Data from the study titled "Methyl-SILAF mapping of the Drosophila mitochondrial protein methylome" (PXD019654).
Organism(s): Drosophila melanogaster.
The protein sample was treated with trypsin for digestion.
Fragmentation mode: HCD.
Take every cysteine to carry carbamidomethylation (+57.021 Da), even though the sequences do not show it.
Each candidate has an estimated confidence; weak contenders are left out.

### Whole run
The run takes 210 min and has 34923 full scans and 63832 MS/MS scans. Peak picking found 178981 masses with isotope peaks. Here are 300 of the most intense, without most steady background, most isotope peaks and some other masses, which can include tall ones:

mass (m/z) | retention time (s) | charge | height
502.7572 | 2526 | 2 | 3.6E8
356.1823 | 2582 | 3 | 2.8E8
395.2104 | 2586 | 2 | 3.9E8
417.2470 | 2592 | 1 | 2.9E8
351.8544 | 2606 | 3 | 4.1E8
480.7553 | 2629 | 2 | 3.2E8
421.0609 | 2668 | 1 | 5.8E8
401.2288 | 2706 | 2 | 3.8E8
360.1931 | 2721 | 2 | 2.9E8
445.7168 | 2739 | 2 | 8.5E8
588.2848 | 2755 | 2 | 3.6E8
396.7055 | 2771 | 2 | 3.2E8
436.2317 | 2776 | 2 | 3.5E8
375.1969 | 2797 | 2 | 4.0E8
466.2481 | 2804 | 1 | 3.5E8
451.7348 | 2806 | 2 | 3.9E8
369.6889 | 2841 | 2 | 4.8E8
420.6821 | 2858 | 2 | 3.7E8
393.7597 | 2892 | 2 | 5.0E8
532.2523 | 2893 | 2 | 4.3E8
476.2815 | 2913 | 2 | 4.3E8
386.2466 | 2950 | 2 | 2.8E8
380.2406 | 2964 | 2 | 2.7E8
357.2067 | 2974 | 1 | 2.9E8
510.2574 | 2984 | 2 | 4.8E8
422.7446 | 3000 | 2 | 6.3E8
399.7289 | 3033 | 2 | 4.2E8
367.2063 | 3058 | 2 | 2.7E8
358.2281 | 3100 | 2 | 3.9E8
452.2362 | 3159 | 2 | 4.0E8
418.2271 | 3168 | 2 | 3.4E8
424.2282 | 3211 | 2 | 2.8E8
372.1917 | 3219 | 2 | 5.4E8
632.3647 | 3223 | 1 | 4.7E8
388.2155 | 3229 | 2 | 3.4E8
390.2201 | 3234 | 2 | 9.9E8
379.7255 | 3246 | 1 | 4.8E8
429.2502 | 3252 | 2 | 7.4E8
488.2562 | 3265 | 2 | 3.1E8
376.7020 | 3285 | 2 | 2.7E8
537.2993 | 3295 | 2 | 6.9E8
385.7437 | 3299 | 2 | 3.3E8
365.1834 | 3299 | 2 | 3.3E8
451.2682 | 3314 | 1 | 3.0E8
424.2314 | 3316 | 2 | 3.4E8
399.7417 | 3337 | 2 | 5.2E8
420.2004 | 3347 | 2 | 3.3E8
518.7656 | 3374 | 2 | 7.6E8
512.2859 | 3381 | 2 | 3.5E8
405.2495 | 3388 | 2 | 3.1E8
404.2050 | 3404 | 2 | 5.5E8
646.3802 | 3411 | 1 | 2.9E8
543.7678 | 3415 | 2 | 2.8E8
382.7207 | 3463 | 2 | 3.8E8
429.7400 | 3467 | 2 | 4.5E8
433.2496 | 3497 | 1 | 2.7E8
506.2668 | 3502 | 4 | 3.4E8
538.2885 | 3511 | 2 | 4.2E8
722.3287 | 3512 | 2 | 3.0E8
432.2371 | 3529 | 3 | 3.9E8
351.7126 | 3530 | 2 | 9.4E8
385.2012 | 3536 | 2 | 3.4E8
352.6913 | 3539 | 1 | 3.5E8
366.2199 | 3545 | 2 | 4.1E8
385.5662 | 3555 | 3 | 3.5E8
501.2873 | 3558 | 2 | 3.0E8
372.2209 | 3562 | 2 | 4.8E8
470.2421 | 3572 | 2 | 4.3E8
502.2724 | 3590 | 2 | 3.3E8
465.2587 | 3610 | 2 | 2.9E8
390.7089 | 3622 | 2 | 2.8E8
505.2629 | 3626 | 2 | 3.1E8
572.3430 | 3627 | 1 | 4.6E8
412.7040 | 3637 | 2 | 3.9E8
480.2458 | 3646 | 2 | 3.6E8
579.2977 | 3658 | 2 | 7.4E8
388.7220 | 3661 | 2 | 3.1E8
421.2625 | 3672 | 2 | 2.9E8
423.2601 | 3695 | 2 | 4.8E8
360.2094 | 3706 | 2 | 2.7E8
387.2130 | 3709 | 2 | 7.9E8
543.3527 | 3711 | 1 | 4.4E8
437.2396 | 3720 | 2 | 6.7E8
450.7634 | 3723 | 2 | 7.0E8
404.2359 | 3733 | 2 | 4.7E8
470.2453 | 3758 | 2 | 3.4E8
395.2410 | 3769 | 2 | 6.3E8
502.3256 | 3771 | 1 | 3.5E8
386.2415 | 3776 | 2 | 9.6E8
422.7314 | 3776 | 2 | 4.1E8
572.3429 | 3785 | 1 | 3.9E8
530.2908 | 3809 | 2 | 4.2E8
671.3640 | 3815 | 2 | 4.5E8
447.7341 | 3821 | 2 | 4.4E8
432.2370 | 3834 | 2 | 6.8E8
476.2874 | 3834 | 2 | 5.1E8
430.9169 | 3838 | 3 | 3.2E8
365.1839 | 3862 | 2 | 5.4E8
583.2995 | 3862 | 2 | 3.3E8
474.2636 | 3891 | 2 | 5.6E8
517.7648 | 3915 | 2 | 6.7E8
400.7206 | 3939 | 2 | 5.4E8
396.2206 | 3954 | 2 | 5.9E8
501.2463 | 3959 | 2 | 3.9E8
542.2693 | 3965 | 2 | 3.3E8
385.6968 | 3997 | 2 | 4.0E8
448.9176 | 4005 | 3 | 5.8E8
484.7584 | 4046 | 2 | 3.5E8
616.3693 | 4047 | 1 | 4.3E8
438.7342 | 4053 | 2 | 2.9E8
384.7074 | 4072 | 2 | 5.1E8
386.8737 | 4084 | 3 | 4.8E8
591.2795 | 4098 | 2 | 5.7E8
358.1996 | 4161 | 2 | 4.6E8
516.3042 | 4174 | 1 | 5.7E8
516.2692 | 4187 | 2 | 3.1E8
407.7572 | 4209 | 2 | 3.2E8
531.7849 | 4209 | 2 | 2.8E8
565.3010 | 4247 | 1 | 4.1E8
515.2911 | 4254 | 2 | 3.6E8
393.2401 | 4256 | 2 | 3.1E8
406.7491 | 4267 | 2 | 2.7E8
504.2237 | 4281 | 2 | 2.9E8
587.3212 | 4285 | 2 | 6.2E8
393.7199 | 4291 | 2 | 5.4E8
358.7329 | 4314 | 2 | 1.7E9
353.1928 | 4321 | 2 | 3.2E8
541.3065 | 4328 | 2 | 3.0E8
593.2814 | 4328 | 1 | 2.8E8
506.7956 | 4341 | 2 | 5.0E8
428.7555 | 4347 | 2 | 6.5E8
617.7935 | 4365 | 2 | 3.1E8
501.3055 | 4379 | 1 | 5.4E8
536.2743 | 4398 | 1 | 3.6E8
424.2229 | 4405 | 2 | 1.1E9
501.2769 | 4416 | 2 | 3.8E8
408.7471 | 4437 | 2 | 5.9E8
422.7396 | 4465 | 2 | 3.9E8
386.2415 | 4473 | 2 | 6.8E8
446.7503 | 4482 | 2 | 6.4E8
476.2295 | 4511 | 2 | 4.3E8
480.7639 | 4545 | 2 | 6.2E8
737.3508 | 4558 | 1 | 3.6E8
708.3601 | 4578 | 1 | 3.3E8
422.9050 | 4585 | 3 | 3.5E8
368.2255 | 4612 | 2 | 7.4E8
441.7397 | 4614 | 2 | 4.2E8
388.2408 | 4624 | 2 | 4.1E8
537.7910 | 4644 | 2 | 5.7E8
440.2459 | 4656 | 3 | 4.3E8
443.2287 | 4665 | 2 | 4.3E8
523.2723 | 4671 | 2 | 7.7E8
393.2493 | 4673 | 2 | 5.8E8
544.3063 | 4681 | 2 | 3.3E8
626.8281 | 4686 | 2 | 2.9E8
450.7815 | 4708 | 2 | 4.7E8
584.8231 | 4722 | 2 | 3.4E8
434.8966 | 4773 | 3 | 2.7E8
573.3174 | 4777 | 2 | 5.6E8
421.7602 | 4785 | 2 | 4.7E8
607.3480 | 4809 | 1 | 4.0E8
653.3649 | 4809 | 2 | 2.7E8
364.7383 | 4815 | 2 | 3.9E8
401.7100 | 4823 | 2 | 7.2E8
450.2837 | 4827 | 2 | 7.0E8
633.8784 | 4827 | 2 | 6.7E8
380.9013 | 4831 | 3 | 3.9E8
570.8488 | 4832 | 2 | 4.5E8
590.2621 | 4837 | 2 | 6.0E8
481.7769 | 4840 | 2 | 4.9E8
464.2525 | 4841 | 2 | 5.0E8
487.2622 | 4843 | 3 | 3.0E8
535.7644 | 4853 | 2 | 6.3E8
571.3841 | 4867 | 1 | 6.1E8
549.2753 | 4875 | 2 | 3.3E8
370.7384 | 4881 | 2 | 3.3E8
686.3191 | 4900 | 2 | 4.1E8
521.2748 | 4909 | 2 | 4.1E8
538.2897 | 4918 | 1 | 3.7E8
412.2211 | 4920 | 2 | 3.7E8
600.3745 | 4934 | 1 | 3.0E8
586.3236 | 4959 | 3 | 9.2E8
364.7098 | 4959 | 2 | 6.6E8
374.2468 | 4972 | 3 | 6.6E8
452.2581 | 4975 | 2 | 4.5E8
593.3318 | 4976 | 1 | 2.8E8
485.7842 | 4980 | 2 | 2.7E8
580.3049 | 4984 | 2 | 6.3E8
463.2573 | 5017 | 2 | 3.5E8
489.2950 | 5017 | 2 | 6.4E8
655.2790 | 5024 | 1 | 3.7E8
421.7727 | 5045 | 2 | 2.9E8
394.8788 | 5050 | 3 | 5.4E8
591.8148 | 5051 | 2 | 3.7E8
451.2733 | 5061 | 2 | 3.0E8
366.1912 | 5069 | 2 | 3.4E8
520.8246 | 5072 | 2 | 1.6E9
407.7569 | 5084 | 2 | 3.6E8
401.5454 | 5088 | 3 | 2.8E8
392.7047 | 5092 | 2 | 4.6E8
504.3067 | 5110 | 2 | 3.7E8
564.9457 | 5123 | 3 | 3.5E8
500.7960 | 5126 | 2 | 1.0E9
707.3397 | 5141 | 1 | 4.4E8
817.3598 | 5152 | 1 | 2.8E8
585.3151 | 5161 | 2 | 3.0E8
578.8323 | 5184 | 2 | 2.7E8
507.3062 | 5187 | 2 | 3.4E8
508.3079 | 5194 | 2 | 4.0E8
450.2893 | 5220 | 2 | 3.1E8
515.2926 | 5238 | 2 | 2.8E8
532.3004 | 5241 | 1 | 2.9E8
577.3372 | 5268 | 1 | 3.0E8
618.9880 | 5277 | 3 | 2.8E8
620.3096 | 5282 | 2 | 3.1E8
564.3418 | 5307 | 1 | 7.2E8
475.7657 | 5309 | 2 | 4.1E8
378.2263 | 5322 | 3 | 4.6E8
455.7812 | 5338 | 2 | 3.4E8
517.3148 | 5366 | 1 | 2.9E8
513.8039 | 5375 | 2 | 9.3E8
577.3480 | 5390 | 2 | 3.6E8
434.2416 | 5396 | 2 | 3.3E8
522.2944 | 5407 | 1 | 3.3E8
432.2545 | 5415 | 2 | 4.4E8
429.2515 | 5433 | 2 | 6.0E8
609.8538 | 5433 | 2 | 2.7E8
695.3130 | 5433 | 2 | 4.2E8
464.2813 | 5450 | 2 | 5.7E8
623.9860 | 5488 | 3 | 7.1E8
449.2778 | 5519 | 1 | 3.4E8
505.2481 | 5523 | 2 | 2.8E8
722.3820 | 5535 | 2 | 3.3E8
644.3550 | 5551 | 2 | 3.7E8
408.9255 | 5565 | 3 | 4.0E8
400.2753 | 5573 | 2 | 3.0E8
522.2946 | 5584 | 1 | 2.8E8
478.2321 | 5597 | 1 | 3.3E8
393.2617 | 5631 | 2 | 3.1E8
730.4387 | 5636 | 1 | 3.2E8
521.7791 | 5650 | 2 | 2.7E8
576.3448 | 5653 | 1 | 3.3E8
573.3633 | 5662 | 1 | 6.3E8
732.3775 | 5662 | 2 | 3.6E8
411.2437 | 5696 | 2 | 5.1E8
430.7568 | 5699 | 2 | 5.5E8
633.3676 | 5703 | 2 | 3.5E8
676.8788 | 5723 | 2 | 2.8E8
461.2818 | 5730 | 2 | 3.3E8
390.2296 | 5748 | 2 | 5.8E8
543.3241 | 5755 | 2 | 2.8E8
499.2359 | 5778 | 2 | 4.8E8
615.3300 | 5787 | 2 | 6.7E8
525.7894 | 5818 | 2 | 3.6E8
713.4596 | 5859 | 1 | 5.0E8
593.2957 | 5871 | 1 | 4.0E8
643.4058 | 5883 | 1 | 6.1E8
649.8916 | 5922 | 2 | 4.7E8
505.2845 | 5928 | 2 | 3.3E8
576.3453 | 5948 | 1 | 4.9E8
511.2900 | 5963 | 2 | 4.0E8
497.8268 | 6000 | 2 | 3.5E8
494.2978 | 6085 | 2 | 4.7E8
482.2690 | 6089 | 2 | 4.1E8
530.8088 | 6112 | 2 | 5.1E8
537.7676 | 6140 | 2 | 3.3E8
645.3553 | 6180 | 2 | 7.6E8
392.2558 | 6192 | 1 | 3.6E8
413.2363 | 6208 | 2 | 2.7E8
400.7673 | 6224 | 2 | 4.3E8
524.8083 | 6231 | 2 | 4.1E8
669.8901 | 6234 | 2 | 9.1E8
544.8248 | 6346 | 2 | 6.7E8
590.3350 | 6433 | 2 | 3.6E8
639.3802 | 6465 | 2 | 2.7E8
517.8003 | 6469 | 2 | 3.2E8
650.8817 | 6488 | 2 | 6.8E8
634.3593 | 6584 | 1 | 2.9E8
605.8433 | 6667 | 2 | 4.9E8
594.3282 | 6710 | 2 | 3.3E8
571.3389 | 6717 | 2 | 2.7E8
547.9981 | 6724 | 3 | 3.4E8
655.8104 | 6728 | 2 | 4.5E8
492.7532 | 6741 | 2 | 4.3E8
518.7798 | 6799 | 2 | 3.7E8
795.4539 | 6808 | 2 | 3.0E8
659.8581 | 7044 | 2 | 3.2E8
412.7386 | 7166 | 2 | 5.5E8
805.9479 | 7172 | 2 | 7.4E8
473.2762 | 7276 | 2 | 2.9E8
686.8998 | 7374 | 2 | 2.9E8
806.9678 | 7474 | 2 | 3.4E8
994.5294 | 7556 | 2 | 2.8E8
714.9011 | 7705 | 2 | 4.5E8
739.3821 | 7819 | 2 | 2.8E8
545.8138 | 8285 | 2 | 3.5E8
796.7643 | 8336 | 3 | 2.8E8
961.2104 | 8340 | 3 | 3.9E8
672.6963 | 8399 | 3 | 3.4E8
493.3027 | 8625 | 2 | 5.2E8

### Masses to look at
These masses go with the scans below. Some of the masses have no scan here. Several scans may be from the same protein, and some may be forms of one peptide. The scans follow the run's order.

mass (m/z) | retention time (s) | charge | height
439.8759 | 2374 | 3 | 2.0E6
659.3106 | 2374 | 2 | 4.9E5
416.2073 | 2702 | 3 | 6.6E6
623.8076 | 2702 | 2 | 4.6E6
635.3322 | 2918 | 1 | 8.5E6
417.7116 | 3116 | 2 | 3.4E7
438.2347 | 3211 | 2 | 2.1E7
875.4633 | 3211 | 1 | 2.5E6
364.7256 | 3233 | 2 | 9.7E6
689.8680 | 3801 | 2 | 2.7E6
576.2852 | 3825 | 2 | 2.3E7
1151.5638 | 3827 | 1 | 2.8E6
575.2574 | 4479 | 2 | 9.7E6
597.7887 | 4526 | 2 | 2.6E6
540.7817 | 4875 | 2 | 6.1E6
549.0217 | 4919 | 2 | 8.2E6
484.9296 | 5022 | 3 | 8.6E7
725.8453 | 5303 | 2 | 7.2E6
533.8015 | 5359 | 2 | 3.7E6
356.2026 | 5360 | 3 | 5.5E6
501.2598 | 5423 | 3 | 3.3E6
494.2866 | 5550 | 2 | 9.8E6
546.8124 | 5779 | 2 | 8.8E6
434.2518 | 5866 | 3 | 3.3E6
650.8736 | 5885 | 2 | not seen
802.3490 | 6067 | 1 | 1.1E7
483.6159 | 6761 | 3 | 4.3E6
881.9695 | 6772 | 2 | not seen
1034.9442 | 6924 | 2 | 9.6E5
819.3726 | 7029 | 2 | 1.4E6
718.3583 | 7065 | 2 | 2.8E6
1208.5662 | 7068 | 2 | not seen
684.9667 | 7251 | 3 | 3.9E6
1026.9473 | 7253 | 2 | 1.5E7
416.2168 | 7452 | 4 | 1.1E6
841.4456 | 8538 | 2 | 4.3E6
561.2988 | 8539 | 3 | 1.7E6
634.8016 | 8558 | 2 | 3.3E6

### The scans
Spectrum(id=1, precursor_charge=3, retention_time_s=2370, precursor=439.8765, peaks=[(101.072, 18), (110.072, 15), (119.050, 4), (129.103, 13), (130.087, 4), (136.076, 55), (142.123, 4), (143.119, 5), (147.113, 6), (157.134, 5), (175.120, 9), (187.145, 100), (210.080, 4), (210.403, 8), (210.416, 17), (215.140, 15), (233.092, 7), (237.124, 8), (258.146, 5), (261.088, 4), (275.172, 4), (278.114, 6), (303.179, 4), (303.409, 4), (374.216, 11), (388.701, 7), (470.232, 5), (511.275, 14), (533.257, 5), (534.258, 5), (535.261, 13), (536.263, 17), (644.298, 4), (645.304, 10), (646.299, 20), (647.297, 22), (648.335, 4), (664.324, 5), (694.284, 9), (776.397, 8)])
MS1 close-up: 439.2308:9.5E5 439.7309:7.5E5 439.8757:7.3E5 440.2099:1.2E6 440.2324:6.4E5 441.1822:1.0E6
Candidate peptides:
  YNTYGAHHAGAR 99%
Protein: Small ribosomal subunit protein mS25 (mRpS25, Q9VY28)
What each peak is:
imm(H)	110.072
imm(Y)	136.076
y1+	175.120
b2-NH3+	261.088
b2+	278.114
y3+	303.179
y4+	374.216
y8++	388.701
y9++	470.232
y5+	511.275
y6+	648.335
y8+	776.397

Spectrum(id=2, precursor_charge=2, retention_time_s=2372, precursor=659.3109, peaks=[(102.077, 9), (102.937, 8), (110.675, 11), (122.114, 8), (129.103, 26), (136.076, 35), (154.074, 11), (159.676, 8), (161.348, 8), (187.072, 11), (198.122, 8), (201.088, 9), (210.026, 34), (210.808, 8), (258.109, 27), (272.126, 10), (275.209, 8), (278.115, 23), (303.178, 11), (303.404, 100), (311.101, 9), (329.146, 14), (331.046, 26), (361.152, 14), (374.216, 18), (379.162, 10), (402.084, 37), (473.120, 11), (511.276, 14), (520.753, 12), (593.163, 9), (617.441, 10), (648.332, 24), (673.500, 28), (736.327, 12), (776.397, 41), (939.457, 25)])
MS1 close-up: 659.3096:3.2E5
The same neutral mass as scan 1, at another charge and at about the same time. Shared peaks include scan 1's b2+, y3+, y4+, y5+, y6+ and y8+.
Candidate peptides:
  YNTYGAHHAGAR 99%
Protein: Small ribosomal subunit protein mS25 (mRpS25, Q9VY28)
What each peak is:
imm(Y)	136.076
b2+	278.115
y3+	303.178
b3-H2O+	361.152
y4+	374.216
b3+	379.162
y5+	511.276
y10++	520.753
y6+	648.332
y8+	776.397
y9+	939.457

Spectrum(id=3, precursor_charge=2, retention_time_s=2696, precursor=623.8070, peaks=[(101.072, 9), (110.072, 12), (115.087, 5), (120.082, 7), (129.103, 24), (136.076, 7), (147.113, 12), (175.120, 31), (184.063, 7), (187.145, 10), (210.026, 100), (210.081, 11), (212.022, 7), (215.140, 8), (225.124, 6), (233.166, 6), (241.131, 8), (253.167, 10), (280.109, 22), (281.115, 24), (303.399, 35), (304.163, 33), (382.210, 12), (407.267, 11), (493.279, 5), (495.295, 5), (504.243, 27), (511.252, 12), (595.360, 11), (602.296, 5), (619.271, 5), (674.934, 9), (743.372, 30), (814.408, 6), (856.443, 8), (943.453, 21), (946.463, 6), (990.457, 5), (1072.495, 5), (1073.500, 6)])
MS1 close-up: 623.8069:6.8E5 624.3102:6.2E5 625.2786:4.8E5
Candidate peptides:
  TREQLDAEER 99%
Protein: Small ribosomal subunit protein mS25 (mRpS25, Q9VY28)
What each peak is:
imm(Q)	101.072
y1+	175.120
b2-NH3+	241.131
y2+	304.163
y4+	504.243
y5+	619.271
b6+	743.372
b7+	814.408
b8+	943.453
b9+	1072.495
b9+ iso1	1073.500

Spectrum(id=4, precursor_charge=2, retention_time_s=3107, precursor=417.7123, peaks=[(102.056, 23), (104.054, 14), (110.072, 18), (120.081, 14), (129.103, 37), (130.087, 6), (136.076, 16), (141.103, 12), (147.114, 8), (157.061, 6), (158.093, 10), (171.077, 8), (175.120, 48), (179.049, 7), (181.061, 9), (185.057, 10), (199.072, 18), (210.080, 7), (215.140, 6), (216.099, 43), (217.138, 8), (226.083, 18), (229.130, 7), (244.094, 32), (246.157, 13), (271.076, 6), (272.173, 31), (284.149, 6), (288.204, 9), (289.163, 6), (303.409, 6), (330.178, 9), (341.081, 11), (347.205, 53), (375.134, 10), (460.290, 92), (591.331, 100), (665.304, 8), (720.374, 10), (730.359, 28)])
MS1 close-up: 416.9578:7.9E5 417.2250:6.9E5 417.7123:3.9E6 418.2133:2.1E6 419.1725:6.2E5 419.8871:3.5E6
Candidate peptides:
  NEMITAR 99%
Protein: FI02892p (Marc, A1Z803)
What each peak is:
imm(E)	102.056
imm(M)	104.054
y1-NH3+	158.093
y1+	175.120
internal-IT	215.140
a2+	216.099
b2-H2O+	226.083
y2-NH3+	229.130
b2+	244.094
y2+	246.157
y3-NH3+	330.178
y3+	347.205
b3+	375.134
y4+	460.290
y5+	591.331
y6+	720.374

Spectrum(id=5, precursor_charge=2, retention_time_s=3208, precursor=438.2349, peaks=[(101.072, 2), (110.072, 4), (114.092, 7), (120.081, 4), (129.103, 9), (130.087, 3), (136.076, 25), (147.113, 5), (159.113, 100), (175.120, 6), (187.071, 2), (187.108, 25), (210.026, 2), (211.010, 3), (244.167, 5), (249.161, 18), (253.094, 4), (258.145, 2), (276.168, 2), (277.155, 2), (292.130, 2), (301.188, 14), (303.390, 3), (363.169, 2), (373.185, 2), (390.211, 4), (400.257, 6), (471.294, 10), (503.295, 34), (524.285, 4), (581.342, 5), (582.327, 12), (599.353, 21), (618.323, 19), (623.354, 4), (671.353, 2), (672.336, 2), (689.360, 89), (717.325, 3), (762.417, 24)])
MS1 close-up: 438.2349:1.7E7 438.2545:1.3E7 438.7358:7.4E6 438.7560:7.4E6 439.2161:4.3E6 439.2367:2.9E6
Candidate peptides:
  SVADLNTR 99%
Protein: FI02892p (Marc, A1Z803)
What each peak is:
a2+	159.113
y1+	175.120
internal-AD	187.071
b2+	187.108
b3+	258.145
y2+	276.168
y3-NH3+	373.185
y3+	390.211
y4+	503.295
y5+	618.323
y6-H2O+	671.353
y6-NH3+	672.336
y6+	689.360

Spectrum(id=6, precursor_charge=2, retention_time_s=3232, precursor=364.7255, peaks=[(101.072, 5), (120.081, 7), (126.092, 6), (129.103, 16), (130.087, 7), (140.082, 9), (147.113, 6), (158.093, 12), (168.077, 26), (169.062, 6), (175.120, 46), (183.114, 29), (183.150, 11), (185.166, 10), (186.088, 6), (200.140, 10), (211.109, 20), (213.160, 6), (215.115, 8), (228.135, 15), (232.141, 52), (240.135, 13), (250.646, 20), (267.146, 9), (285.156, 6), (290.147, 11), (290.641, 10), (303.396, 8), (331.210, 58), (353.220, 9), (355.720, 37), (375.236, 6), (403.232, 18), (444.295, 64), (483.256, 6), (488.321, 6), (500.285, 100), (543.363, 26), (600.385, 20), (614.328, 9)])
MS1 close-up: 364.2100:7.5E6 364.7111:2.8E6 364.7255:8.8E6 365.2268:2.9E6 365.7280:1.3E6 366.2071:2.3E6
Candidate peptides:
  QGVLVGR 99%
Protein: carboxylesterase (clt, Q9W2F4)
What each peak is:
a1+	101.072
a2+	158.093
b2-H2O+	168.077
b2-NH3+	169.062
y1+	175.120
internal-VL-CO	185.166
b2+	186.088
internal-VL	213.160
y2-NH3+	215.115
y2+	232.141
b3-H2O+	267.146
b3+	285.156
y3+	331.210
prec-H2O++	355.720
y4+	444.295
y5+	543.363
y6+	600.385

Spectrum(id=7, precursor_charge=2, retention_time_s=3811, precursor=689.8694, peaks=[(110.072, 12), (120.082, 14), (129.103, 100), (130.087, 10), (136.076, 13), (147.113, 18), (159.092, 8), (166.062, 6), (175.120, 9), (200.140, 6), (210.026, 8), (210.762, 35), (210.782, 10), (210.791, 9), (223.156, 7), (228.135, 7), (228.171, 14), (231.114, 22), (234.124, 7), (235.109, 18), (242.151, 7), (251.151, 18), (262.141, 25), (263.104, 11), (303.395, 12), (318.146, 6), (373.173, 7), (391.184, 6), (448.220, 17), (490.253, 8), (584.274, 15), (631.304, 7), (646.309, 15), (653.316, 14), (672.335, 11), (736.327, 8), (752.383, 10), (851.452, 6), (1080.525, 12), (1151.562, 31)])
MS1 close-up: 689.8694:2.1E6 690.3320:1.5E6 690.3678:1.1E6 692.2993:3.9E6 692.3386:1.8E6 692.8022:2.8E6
Candidate peptides:
  VKANDVVYVEDK 99%
Protein: FI02892p (Marc, A1Z803)
What each peak is:
y1-H2O+	129.103
y1-NH3+	130.087
imm(Y)	136.076
y1+	147.113
b2+	228.171
y2+	262.141
y3-H2O+	373.173
y3+	391.184
y4+	490.253
y5+	653.316
y6+	752.383
y7+	851.452
y9+	1080.525
y10+	1151.562

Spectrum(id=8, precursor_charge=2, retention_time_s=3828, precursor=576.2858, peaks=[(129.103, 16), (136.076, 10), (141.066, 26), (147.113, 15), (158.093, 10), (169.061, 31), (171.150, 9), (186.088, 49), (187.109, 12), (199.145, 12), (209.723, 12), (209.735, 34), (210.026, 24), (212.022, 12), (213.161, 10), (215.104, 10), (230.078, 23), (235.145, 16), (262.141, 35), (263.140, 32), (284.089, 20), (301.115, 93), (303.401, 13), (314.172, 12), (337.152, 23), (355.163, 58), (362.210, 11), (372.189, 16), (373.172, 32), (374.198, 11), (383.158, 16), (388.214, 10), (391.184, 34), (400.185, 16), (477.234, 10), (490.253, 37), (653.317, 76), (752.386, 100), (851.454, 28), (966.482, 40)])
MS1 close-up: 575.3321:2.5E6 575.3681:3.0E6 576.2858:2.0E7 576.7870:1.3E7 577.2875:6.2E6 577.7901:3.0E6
Relative to scan 7, the neutral mass is about 227.17 Da lighter. The peaks in common include scan 7's y1+, y2+, y3+, y4+, y5+, y6+ and y7+.
Candidate peptides:
  ANDVVYVEDK 99%
Protein: FI02892p (Marc, A1Z803)
What each peak is:
y1-H2O+	129.103
imm(Y)	136.076
y1+	147.113
a2+	158.093
b2-NH3+	169.061
internal-VV-CO	171.150
b2+	186.088
internal-DV-CO	187.109
internal-VV	199.145
internal-DV	215.104
internal-ND	230.078
internal-VY-CO	235.145
y2+	262.141
internal-VY	263.140
b3-NH3+	284.089
b3+	301.115
internal-DVV	314.172
internal-VVY	362.210
a4+	372.189
y3-H2O+	373.172
b4-NH3+	383.158
y3+	391.184
b4+	400.185
internal-DVVY	477.234
y4+	490.253
y5+	653.317
y6+	752.386
y7+	851.454
y8+	966.482

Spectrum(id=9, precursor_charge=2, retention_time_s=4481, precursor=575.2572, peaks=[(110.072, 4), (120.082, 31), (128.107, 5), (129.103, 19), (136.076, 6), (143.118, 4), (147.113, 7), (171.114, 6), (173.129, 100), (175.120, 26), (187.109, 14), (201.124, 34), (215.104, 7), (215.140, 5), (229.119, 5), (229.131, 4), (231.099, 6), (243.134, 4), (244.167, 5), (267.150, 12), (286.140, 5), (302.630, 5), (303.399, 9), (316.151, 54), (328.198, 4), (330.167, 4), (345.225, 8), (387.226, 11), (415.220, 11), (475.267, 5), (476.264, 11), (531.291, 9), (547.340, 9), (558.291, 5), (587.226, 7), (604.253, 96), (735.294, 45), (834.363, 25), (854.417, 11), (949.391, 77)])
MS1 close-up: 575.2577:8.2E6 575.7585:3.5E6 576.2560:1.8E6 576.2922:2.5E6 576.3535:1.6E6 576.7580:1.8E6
Candidate peptides:
  SIDVMPCGDR 99%
Protein: FI02892p (Marc, A1Z803)
What each peak is:
a2+	173.129
y1+	175.120
internal-DV-CO	187.109
b2+	201.124
internal-DV	215.104
internal-ID	229.119
y5++	302.630
b3+	316.151
a4+	387.226
b4+	415.220
y5-NH3+	587.226
y5+	604.253
y6+	735.294
y7+	834.363
y8+	949.391

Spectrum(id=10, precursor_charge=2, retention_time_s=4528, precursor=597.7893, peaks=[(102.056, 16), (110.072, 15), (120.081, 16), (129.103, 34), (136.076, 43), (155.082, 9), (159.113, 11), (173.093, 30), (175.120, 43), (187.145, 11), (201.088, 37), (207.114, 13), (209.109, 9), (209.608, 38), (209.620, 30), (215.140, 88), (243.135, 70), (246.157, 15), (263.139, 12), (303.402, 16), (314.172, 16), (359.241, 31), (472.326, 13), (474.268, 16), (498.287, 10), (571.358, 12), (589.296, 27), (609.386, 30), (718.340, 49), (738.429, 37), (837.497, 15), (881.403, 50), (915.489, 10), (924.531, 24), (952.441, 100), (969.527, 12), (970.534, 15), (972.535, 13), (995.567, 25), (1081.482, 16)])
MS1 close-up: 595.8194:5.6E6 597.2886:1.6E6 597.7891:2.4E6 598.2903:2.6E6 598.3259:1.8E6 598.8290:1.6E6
Candidate peptides:
  LEAYEDDLAR 99%
Protein: carboxylesterase (clt, Q9W2F4)
What each peak is:
imm(E)	102.056
imm(Y)	136.076
y1+	175.120
a2+	215.140
b2+	243.135
y2+	246.157
b3+	314.172
y3+	359.241
y4+	474.268
y5+	589.296
y6+	718.340
y7+	881.403
y8+	952.441
y9+	1081.482
Apparently also in the isolation window: AEASVEHILAR, charge 2, m/z 598.33; its peaks: b2+ 201.088, y4+ 472.326, y5+ 609.386, y6+ 738.429, y7+ 837.497, y8+ 924.531, y9+ 995.567

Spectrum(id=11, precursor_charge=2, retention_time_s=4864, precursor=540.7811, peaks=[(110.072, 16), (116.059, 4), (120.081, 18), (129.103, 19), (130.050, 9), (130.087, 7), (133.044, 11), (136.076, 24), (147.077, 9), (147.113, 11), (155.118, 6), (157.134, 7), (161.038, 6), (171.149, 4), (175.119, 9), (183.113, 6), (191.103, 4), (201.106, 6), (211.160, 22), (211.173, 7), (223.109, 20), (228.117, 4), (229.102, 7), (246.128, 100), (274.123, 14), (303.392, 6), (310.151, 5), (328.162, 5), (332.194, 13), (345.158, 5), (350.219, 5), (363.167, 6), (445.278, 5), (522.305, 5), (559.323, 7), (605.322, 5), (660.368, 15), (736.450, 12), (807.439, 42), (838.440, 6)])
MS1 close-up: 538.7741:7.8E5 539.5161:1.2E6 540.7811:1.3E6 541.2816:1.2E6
Candidate peptides:
  CIFTNINAK 99%
Protein: FI02892p (Marc, A1Z803)
What each peak is:
imm(F)	120.081
y1-H2O+	129.103
y1-NH3+	130.087
a1+	133.044
y1+	147.113
a2+	246.128
b2+	274.123
y3+	332.194
internal-FTN-H2O	345.158
internal-FTN	363.167
y4+	445.278
y5+	559.323
y6+	660.368
y7+	807.439

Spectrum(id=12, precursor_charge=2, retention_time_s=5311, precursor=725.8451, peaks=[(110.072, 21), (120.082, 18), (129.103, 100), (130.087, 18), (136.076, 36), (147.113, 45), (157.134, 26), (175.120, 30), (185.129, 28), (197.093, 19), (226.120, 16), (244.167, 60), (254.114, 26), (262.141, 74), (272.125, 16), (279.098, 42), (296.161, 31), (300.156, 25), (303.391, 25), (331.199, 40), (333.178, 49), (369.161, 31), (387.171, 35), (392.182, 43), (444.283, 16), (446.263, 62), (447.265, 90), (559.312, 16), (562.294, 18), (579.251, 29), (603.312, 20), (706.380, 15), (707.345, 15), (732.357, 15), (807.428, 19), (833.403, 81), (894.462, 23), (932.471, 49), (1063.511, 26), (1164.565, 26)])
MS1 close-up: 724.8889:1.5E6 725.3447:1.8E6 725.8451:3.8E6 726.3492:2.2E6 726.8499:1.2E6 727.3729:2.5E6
Candidate peptides:
  (+42.01)-ATGGNNSTFDLSPK 99%
Protein: FI02892p (Marc, A1Z803)
What each peak is:
imm(F)	120.082
y1-H2O+	129.103
y1-NH3+	130.087
y1+	147.113
b2-H2O+	197.093
y2+	244.167
b3-H2O+	254.114
b3+	272.125
y3+	331.199
y4+	444.283
y5+	559.312
y6+	706.380
y7+	807.428
y8+	894.462

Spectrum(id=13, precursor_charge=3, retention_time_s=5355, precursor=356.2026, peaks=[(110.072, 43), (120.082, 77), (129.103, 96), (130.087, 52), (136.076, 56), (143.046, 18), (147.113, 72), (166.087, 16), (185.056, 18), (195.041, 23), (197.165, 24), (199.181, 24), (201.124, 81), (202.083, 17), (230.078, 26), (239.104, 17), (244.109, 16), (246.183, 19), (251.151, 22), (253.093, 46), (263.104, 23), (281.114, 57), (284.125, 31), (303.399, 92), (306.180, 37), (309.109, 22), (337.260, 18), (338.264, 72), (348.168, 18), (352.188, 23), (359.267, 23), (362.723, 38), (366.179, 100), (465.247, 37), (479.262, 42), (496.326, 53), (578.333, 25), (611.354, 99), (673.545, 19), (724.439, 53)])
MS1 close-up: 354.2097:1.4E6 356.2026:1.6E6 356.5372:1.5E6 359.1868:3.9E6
Candidate peptides:
  NDIIDHLVK 99%
Protein: Small ribosomal subunit protein mS25 (mRpS25, Q9VY28)
What each peak is:
imm(H)	110.072
y1-H2O+	129.103
y1-NH3+	130.087
y1+	147.113
a2+	202.083
b2+	230.078
y2+	246.183
y5++	306.180
y3+	359.267
y6++	362.723
internal-IDH	366.179
internal-DHLV	465.247
internal-IIDH	479.262
y4+	496.326
y5+	611.354
y6+	724.439

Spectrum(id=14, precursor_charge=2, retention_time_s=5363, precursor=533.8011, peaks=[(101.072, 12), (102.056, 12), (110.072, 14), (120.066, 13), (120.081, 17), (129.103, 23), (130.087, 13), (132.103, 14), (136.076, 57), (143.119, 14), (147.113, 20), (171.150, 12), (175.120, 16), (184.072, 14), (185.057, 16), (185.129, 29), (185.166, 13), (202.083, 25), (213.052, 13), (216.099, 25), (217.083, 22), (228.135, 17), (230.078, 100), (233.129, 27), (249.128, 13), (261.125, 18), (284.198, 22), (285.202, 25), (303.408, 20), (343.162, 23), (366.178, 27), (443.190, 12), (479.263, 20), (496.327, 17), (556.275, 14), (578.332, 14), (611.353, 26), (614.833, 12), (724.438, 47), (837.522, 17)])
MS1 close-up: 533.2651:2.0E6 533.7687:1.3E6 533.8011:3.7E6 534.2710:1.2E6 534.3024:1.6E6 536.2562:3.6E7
Same neutral mass as scan 13, at another charge and at about the same time. Recurring here: that scan's b2+, y1+, y4+, y5+ and y6+.
Candidate peptides:
  NDIIDHLVK 99%
Protein: Small ribosomal subunit protein mS25 (mRpS25, Q9VY28)
What each peak is:
imm(H)	110.072
y1-H2O+	129.103
y1-NH3+	130.087
y1+	147.113
a2+	202.083
b2-NH3+	213.052
b2+	230.078
b3+	343.162
internal-IDH	366.178
internal-IIDH	479.263
y4+	496.327
y5+	611.353
y6+	724.438
y7+	837.522

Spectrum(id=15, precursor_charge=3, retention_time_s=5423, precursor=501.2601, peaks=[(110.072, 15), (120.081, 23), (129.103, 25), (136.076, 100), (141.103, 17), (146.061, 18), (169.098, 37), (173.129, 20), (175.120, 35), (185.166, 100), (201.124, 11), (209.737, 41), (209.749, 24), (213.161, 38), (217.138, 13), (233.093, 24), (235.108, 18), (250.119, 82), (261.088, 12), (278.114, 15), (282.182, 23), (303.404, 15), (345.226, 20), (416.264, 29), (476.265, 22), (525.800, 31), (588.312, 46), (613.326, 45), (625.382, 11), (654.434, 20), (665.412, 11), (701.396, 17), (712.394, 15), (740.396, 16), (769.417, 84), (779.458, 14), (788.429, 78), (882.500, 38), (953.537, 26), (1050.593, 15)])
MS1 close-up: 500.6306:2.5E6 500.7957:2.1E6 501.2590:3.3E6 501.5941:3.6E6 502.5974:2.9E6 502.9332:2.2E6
Candidate peptides:
  NYSSPALGVHMGLR 99%
Protein: FI02892p (Marc, A1Z803)
What each peak is:
imm(H)	110.072
imm(Y)	136.076
internal-PA-CO	141.103
internal-PA	169.098
y1+	175.120
a2+	250.119
b2-NH3+	261.088
b2+	278.114
internal-PAL	282.182
y3+	345.226
y4+	476.265
y10++	525.800
y5+	613.326
y6+	712.394
y7+	769.417
y8+	882.500
y9+	953.537
y10+	1050.593

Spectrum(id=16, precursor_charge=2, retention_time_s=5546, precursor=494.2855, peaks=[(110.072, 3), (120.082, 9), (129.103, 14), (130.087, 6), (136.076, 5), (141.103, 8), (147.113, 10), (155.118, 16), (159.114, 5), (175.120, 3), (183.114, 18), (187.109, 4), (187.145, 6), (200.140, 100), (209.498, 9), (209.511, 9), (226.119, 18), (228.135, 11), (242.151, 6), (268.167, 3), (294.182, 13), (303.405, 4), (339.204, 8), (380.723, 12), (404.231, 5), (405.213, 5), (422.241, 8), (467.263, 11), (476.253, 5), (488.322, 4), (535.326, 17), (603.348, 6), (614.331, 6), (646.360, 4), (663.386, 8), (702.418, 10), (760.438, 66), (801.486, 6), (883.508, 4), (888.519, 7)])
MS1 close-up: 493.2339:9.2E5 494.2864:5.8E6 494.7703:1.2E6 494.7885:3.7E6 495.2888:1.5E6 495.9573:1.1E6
Candidate peptides:
  NIPQIQFK 99%
Protein: Small ribosomal subunit protein mS25 (mRpS25, Q9VY28)
What each peak is:
imm(F)	120.082
y1-H2O+	129.103
y1-NH3+	130.087
y1+	147.113
a2+	200.140
internal-PQ	226.119
b2+	228.135
internal-QI	242.151
y4++	268.167
y2+	294.182
internal-IPQ	339.204
y6++	380.723
y3-H2O+	404.231
y3-NH3+	405.213
y3+	422.241
internal-PQIQ	467.263
y4+	535.326
internal-PQIQF	614.331
y5-NH3+	646.360
y5+	663.386
y6+	760.438

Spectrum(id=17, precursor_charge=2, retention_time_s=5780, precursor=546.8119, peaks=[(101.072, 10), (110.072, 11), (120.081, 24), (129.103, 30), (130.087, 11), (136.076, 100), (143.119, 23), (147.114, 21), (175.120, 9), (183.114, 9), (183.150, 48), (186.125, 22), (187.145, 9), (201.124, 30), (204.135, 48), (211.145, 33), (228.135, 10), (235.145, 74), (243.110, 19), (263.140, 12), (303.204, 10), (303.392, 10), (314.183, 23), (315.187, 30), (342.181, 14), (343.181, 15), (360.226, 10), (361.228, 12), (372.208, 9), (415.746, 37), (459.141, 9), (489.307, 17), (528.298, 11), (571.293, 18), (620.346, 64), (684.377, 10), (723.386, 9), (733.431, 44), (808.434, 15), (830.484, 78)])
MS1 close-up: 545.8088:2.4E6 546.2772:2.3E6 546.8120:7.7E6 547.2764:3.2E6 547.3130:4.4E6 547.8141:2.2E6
Candidate peptides:
  VYPLMTQIK 99%
Protein: FI02892p (Marc, A1Z803)
What each peak is:
imm(Q)	101.072
y1-H2O+	129.103
y1-NH3+	130.087
imm(Y)	136.076
y1+	147.114
internal-PL-CO	183.150
internal-PL	211.145
a2+	235.145
b2+	263.140
b3-H2O+	342.181
y7++	415.746
y4+	489.307
internal-PLMTQ	571.293
y5+	620.346
internal-PLMTQI	684.377
y6+	733.431
y7+	830.484

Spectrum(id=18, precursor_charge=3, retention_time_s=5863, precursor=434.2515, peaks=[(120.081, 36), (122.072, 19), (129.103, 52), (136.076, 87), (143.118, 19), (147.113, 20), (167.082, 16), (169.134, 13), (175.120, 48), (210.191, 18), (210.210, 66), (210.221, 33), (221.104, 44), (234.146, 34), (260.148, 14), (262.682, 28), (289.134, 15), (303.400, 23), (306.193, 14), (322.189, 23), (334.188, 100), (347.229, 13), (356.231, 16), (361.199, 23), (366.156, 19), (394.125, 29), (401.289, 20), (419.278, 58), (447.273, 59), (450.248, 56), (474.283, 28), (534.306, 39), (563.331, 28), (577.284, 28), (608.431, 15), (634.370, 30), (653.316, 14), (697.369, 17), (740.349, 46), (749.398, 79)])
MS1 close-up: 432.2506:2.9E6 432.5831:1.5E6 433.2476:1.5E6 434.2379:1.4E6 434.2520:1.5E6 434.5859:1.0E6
Candidate peptides:
  LKNPVDALQFR 99%
Protein: FI02892p (Marc, A1Z803)
What each peak is:
imm(F)	120.081
y1+	175.120
y2+	322.189
b3+	356.231
b7-NH3++	361.199
y3+	450.248
y4+	563.331
y5+	634.370
y6+	749.398

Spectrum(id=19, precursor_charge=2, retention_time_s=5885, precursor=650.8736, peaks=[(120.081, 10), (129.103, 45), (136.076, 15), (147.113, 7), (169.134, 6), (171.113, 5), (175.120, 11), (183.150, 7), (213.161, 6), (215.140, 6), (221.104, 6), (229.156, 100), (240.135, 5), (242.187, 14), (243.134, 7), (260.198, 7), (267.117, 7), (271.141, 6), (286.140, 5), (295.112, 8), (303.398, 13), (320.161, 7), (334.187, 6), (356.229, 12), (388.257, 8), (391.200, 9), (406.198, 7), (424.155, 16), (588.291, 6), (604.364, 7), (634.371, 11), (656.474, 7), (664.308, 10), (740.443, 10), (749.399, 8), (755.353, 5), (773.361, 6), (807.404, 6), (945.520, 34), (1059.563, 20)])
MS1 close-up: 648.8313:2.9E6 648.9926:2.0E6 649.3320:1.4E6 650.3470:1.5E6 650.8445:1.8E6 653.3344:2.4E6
The same neutral mass as scan 18, at another charge and at about the same time. Shared peaks include that scan's b3+, y1+, y5+ and y6+.
Candidate peptides:
  LKNPVDALQFR 99%
Protein: FI02892p (Marc, A1Z803)
What each peak is:
imm(F)	120.081
y1+	175.120
b2+	242.187
internal-VDA	286.140
b3+	356.229
y5+	634.371
y6+	749.399
y8+	945.520
y9+	1059.563

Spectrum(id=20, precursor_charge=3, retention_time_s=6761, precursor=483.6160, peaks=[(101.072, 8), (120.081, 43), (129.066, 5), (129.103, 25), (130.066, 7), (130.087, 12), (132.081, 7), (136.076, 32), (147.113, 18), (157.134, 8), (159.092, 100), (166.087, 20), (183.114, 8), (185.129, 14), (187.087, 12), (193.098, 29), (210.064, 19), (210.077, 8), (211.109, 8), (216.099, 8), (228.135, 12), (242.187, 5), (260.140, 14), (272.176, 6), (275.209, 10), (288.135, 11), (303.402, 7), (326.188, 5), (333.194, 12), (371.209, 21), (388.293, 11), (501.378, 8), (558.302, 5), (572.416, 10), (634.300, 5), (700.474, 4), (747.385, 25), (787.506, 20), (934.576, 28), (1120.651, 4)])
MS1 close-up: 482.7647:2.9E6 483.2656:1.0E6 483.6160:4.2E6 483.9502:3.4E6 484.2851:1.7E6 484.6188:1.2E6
Candidate peptides:
  INTWFSQAILKK 99%
Protein: FI02892p (Marc, A1Z803)
What each peak is:
imm(Q)	101.072
imm(F)	120.081
y1-H2O+	129.103
y1-NH3+	130.087
y1+	147.113
internal-AI-CO	157.134
imm(W)	159.092
internal-AI	185.129
b2-NH3+	211.109
internal-NT	216.099
b2+	228.135
internal-LK	242.187
internal-TW-CO	260.140
y2+	275.209
internal-TW	288.135
y3+	388.293
y4+	501.378
y5+	572.416
y6+	700.474
y7+	787.506
y8+	934.576
y9+	1120.651

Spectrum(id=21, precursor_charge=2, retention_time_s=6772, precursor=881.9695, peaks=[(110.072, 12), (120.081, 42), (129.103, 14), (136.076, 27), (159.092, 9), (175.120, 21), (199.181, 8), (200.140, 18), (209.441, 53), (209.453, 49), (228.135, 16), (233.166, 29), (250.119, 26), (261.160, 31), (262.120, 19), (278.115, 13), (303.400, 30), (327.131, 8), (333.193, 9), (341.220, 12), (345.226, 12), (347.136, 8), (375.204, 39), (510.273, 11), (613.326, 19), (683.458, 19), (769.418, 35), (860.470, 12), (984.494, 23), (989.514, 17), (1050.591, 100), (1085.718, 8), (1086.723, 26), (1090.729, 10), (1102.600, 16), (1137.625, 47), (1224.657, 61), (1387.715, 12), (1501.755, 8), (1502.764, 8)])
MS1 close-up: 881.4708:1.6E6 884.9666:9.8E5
Candidate peptides:
  LFNYSSPALGVHMGLR isolated at M+1 90%
Protein: FI02892p (Marc, A1Z803)
What each peak is:
imm(H)	110.072
imm(F)	120.081
imm(Y)	136.076
y1+	175.120
a2+	233.166
internal-NY-CO	250.119
b2+	261.160
internal-FN	262.120
internal-NY	278.115
internal-ALGV	341.220
y3+	345.226
b3+	375.204
y5+	613.326
y7+	769.418
y10+	1050.591
y11+	1137.625
y12+	1224.657
y13+	1387.715
y14+	1501.755
y14+ iso1	1502.764

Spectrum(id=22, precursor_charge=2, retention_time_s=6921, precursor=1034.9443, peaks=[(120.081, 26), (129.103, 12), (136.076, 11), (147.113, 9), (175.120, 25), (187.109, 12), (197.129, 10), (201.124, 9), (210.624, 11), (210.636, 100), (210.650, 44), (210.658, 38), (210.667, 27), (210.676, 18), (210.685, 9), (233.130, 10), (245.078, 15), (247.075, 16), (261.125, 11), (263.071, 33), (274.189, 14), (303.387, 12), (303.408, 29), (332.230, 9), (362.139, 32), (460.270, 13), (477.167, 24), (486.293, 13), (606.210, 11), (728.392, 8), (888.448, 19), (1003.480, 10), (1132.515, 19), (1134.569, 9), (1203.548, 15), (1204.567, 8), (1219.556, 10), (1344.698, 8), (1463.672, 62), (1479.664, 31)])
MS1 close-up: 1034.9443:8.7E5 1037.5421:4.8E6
Candidate peptides:
  M(+15.99)DVDEPYAEDNWQWVR 99%
Protein: FI02892p (Marc, A1Z803)
What each peak is:
imm(Y)	136.076
y1+	175.120
b2+	263.071
y2+	274.189
b3+	362.139
y3+	460.270
b4+	477.167
b5+	606.210
y6+	888.448
y7+	1003.480
y8+	1132.515
y9+	1203.548
y11+	1463.672

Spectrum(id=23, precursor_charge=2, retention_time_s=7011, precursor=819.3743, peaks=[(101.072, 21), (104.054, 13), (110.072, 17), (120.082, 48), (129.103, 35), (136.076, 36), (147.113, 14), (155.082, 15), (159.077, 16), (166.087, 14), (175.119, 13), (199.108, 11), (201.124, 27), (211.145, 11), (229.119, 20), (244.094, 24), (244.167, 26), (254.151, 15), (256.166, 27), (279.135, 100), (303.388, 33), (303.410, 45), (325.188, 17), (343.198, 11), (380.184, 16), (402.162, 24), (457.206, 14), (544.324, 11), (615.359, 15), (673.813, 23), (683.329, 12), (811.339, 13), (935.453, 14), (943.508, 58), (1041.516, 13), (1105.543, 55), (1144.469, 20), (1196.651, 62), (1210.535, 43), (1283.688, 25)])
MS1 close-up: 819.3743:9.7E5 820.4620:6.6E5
Candidate peptides:
  SAQDMPDLELDFEK 70%
Protein: FI02892p (Marc, A1Z803), if the peptide is right
What each peak is:
imm(Q)	101.072
imm(M)	104.054
imm(F)	120.082
y1-H2O+	129.103
y1+	147.113
b2+	159.077
b4+	402.162
y9+	1105.543

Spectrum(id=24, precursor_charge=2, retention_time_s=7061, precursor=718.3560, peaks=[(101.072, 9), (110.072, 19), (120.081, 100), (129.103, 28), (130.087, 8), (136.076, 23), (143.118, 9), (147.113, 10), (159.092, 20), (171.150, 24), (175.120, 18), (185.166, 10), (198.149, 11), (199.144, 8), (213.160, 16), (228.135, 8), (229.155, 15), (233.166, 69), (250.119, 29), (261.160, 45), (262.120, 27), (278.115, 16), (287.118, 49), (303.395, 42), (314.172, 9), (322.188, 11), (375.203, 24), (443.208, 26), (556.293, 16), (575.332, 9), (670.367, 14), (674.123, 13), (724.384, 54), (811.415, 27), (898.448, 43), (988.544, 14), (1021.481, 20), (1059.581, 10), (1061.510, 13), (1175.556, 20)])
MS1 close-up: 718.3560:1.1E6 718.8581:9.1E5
Candidate peptides:
  LFNYSSPALGVHM 99%
Protein: FI02892p (Marc, A1Z803)
What each peak is:
imm(H)	110.072
imm(F)	120.081
imm(Y)	136.076
a2+	233.166
internal-NY-CO	250.119
b2+	261.160
internal-FN	262.120
internal-NY	278.115
y2+	287.118
y6++	314.172
b3+	375.203
y4+	443.208
y5+	556.293
internal-PALGVH	575.332
y7+	724.384
y8+	811.415
y9+	898.448
y10+	1061.510
y11+	1175.556

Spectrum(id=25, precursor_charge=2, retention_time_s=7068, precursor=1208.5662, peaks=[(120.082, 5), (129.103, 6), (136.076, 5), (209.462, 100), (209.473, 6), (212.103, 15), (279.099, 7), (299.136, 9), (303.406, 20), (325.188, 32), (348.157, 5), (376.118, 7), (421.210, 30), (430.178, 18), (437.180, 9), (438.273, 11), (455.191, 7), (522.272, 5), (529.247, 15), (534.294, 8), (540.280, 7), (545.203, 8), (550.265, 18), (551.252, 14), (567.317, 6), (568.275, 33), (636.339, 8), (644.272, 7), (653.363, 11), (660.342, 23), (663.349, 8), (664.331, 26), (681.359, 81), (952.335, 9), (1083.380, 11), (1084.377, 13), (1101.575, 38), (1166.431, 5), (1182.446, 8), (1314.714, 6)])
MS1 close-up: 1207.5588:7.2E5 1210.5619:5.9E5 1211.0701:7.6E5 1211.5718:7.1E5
Candidate peptides: unassigned

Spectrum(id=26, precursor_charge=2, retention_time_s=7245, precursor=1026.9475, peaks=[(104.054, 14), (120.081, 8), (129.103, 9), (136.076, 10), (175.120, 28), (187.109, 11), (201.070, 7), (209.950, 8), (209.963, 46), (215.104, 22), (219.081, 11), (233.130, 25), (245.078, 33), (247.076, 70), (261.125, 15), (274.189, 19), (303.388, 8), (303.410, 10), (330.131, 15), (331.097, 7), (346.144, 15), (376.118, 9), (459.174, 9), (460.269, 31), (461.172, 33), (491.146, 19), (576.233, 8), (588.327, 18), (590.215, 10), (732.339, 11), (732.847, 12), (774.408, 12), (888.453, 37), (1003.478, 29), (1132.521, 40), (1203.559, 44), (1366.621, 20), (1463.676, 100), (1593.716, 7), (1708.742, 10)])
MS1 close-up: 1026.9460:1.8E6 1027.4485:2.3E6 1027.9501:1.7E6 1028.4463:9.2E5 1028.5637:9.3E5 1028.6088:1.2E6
Compared with scan 22, this peptide measures about 15.99 Da lighter. Recurring here: scan 22's y1+, y2+, y3+, y6+, y7+, y8+, y9+ and y11+. Shifted by that mass: that scan's b2+ to 247.076, b3+ to 346.144, b4+ to 461.172, b5+ to 590.215.
Candidate peptides:
  MDVDEPYAEDNWQWVR 99%
Protein: FI02892p (Marc, A1Z803)
What each peak is:
imm(M)	104.054
imm(Y)	136.076
y1+	175.120
internal-DV-CO	187.109
internal-DV	215.104
a2+	219.081
internal-PY-CO	233.130
internal-DE	245.078
b2+	247.076
internal-PY	261.125
y2+	274.189
internal-DVD	330.131
b3+	346.144
internal-DVDE	459.174
y3+	460.269
b4+	461.172
internal-PYAED	576.233
y4+	588.327
b5+	590.215
y11++	732.339
y11++ iso1	732.847
y5+	774.408
y6+	888.453
y7+	1003.478
y8+	1132.521
y9+	1203.559
y10+	1366.621
y11+	1463.676

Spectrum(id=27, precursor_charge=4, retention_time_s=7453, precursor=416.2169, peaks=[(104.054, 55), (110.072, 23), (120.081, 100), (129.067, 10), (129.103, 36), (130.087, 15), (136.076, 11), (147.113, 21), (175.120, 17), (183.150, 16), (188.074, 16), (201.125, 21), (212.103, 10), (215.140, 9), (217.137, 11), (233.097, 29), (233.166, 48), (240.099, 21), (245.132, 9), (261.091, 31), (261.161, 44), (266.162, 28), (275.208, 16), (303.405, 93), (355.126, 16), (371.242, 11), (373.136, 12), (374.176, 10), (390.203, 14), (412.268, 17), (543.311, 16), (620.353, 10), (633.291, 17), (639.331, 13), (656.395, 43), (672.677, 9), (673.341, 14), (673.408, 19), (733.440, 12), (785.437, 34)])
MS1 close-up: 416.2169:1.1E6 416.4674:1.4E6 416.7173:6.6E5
Candidate peptides:
  FLEQDIMELMHKK 99%
Protein: carboxylesterase (clt, Q9W2F4)
What each peak is:
imm(M)	104.054
imm(H)	110.072
imm(F)	120.081
y1-H2O+	129.103
y1-NH3+	130.087
y1+	147.113
internal-IM-CO	217.137
internal-ME-CO	233.097
a2+	233.166
internal-IM	245.132
internal-ME	261.091
b2+	261.161
internal-HK	266.162
y2+	275.208
internal-EQD-H2O	355.126
internal-EQD	373.136
internal-IME	374.176
b3+	390.203
y3+	412.268
y4+	543.311
b5+	633.291
y5+	656.395
y6+	785.437

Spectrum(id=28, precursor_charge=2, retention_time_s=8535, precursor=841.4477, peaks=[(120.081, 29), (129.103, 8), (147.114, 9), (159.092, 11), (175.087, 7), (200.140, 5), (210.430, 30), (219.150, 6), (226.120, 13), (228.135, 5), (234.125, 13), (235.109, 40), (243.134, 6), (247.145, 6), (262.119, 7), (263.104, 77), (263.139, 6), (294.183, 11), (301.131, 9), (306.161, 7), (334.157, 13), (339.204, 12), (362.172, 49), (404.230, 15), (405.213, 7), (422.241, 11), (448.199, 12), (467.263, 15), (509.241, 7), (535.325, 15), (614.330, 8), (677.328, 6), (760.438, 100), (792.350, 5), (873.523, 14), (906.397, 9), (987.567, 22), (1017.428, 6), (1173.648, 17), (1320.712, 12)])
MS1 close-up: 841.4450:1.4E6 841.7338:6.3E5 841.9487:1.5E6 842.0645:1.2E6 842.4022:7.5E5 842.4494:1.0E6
Compared with scan 16, the neutral mass is about 694.32 Da heavier. Recurring here: that scan's y1+, y2+, y3+, y4+ and y6+.
Candidate peptides:
  DFVFWNIPQIQFK 99%
Protein: Small ribosomal subunit protein mS25 (mRpS25, Q9VY28)
What each peak is:
imm(F)	120.081
y1-H2O+	129.103
y1+	147.114
imm(W)	159.092
internal-NI-CO	200.140
internal-FV-CO	219.150
internal-PQ	226.120
internal-NI	228.135
a2+	235.109
internal-FV	247.145
b2+	263.104
y2+	294.183
internal-WN	301.131
internal-FW-CO	306.161
internal-FW	334.157
internal-IPQ	339.204
b3+	362.172
y3-H2O+	404.230
y3-NH3+	405.213
y3+	422.241
internal-FWN	448.199
internal-PQIQ	467.263
b4+	509.241
y4+	535.325
internal-PQIQF	614.330
y6+	760.438
y7+	873.523
y8+	987.567
y9+	1173.648
y10+	1320.712

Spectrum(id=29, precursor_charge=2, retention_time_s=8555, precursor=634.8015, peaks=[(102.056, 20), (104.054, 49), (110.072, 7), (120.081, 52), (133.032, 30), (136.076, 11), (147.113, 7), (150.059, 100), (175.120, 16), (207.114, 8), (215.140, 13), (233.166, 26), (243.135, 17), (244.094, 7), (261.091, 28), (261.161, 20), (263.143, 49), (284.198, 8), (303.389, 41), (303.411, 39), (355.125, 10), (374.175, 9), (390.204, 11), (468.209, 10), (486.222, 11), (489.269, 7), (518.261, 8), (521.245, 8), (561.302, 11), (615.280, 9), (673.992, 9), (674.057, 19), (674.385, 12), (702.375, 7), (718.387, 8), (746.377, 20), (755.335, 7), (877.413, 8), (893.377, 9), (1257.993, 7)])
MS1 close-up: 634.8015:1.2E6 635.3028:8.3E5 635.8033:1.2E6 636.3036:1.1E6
Compared with scan 27, the neutral mass is about 393.25 Da lighter. Shared peaks include scan 27's b2+ and b3+. Moved by the same mass: that scan's y4+ to 150.059 (y1+ here), y5+ to 263.143 (y2+ here).
Candidate peptides:
  FLEQDIMELM 99%
Protein: carboxylesterase (clt, Q9W2F4)
What each peak is:
imm(E)	102.056
imm(M)	104.054
imm(F)	120.081
y1+	150.059
internal-LE-CO	215.140
a2+	233.166
internal-LE	243.135
internal-QD	244.094
internal-ME	261.091
b2+	261.161
y2+	263.143
y3-H2O+	374.175
b3+	390.204
internal-LEQD	486.222
b4+	518.261
b5-H2O+	615.280
b6+	746.377
b7+	877.413

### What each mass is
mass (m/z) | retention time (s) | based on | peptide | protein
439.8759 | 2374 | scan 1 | YNTYGAHHAGAR | mRpS25
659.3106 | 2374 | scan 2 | YNTYGAHHAGAR | mRpS25
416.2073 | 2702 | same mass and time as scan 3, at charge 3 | TREQLDAEER | mRpS25
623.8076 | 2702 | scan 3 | TREQLDAEER | mRpS25
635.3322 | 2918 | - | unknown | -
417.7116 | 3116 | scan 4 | NEMITAR | Marc
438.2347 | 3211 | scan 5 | SVADLNTR | Marc
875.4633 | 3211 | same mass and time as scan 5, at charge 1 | SVADLNTR | Marc
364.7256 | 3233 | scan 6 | QGVLVGR | clt
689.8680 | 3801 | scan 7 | VKANDVVYVEDK | Marc
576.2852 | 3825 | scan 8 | ANDVVYVEDK | Marc
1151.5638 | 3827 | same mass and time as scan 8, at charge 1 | ANDVVYVEDK | Marc
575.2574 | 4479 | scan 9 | SIDVMPCGDR | Marc
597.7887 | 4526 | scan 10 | LEAYEDDLAR | clt
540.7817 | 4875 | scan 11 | CIFTNINAK | Marc
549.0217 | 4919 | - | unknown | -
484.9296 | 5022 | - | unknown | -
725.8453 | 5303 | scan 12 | (+42.01)-ATGGNNSTFDLSPK | Marc
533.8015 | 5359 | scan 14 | NDIIDHLVK | mRpS25
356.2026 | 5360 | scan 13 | NDIIDHLVK | mRpS25
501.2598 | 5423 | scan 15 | NYSSPALGVHMGLR | Marc
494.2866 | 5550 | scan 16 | NIPQIQFK | mRpS25
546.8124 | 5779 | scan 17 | VYPLMTQIK | Marc
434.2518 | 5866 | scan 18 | LKNPVDALQFR | Marc
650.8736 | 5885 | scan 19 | LKNPVDALQFR | Marc
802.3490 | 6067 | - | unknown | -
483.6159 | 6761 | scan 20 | INTWFSQAILKK | Marc
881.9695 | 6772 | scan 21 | LFNYSSPALGVHMGLR isolated at M+1 | Marc
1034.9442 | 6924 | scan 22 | M(+15.99)DVDEPYAEDNWQWVR | Marc
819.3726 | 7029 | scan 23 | SAQDMPDLELDFEK (uncertain) | Marc, if the peptide is right
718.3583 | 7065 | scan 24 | LFNYSSPALGVHM | Marc
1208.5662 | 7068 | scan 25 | unknown | -
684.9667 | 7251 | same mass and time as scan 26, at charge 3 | MDVDEPYAEDNWQWVR | Marc
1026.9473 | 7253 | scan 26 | MDVDEPYAEDNWQWVR | Marc
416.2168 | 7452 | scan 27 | FLEQDIMELMHKK | clt
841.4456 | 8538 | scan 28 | DFVFWNIPQIQFK | mRpS25
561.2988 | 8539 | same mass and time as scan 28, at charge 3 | DFVFWNIPQIQFK | mRpS25
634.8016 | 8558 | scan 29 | FLEQDIMELM | clt

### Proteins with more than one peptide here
- Scans 1, 2, 3, 13, 14, 16 and 28: 5 peptides of Small ribosomal subunit protein mS25 (mRpS25, Q9VY28). These scans cover residues 35-59, 97-105 and 110-119 of its 167 residues.
- Scans 4, 5, 7, 8, 9, 11, 12, 15, 17, 18, 19, 20, 21, 22, 24 and 26: 14 peptides of FI02892p (Marc, A1Z803). These scans cover residues 2-15, 100-115, 156-177, 226-244, 251-266, 282-290, 309-324 and 329-340 of its 340 residues. Scan 23 may belong here too.
- Scans 6, 10, 27 and 29: 4 peptides of carboxylesterase (clt, Q9W2F4). These scans cover residues 26-32, 315-327 and 355-364 of its 562 residues.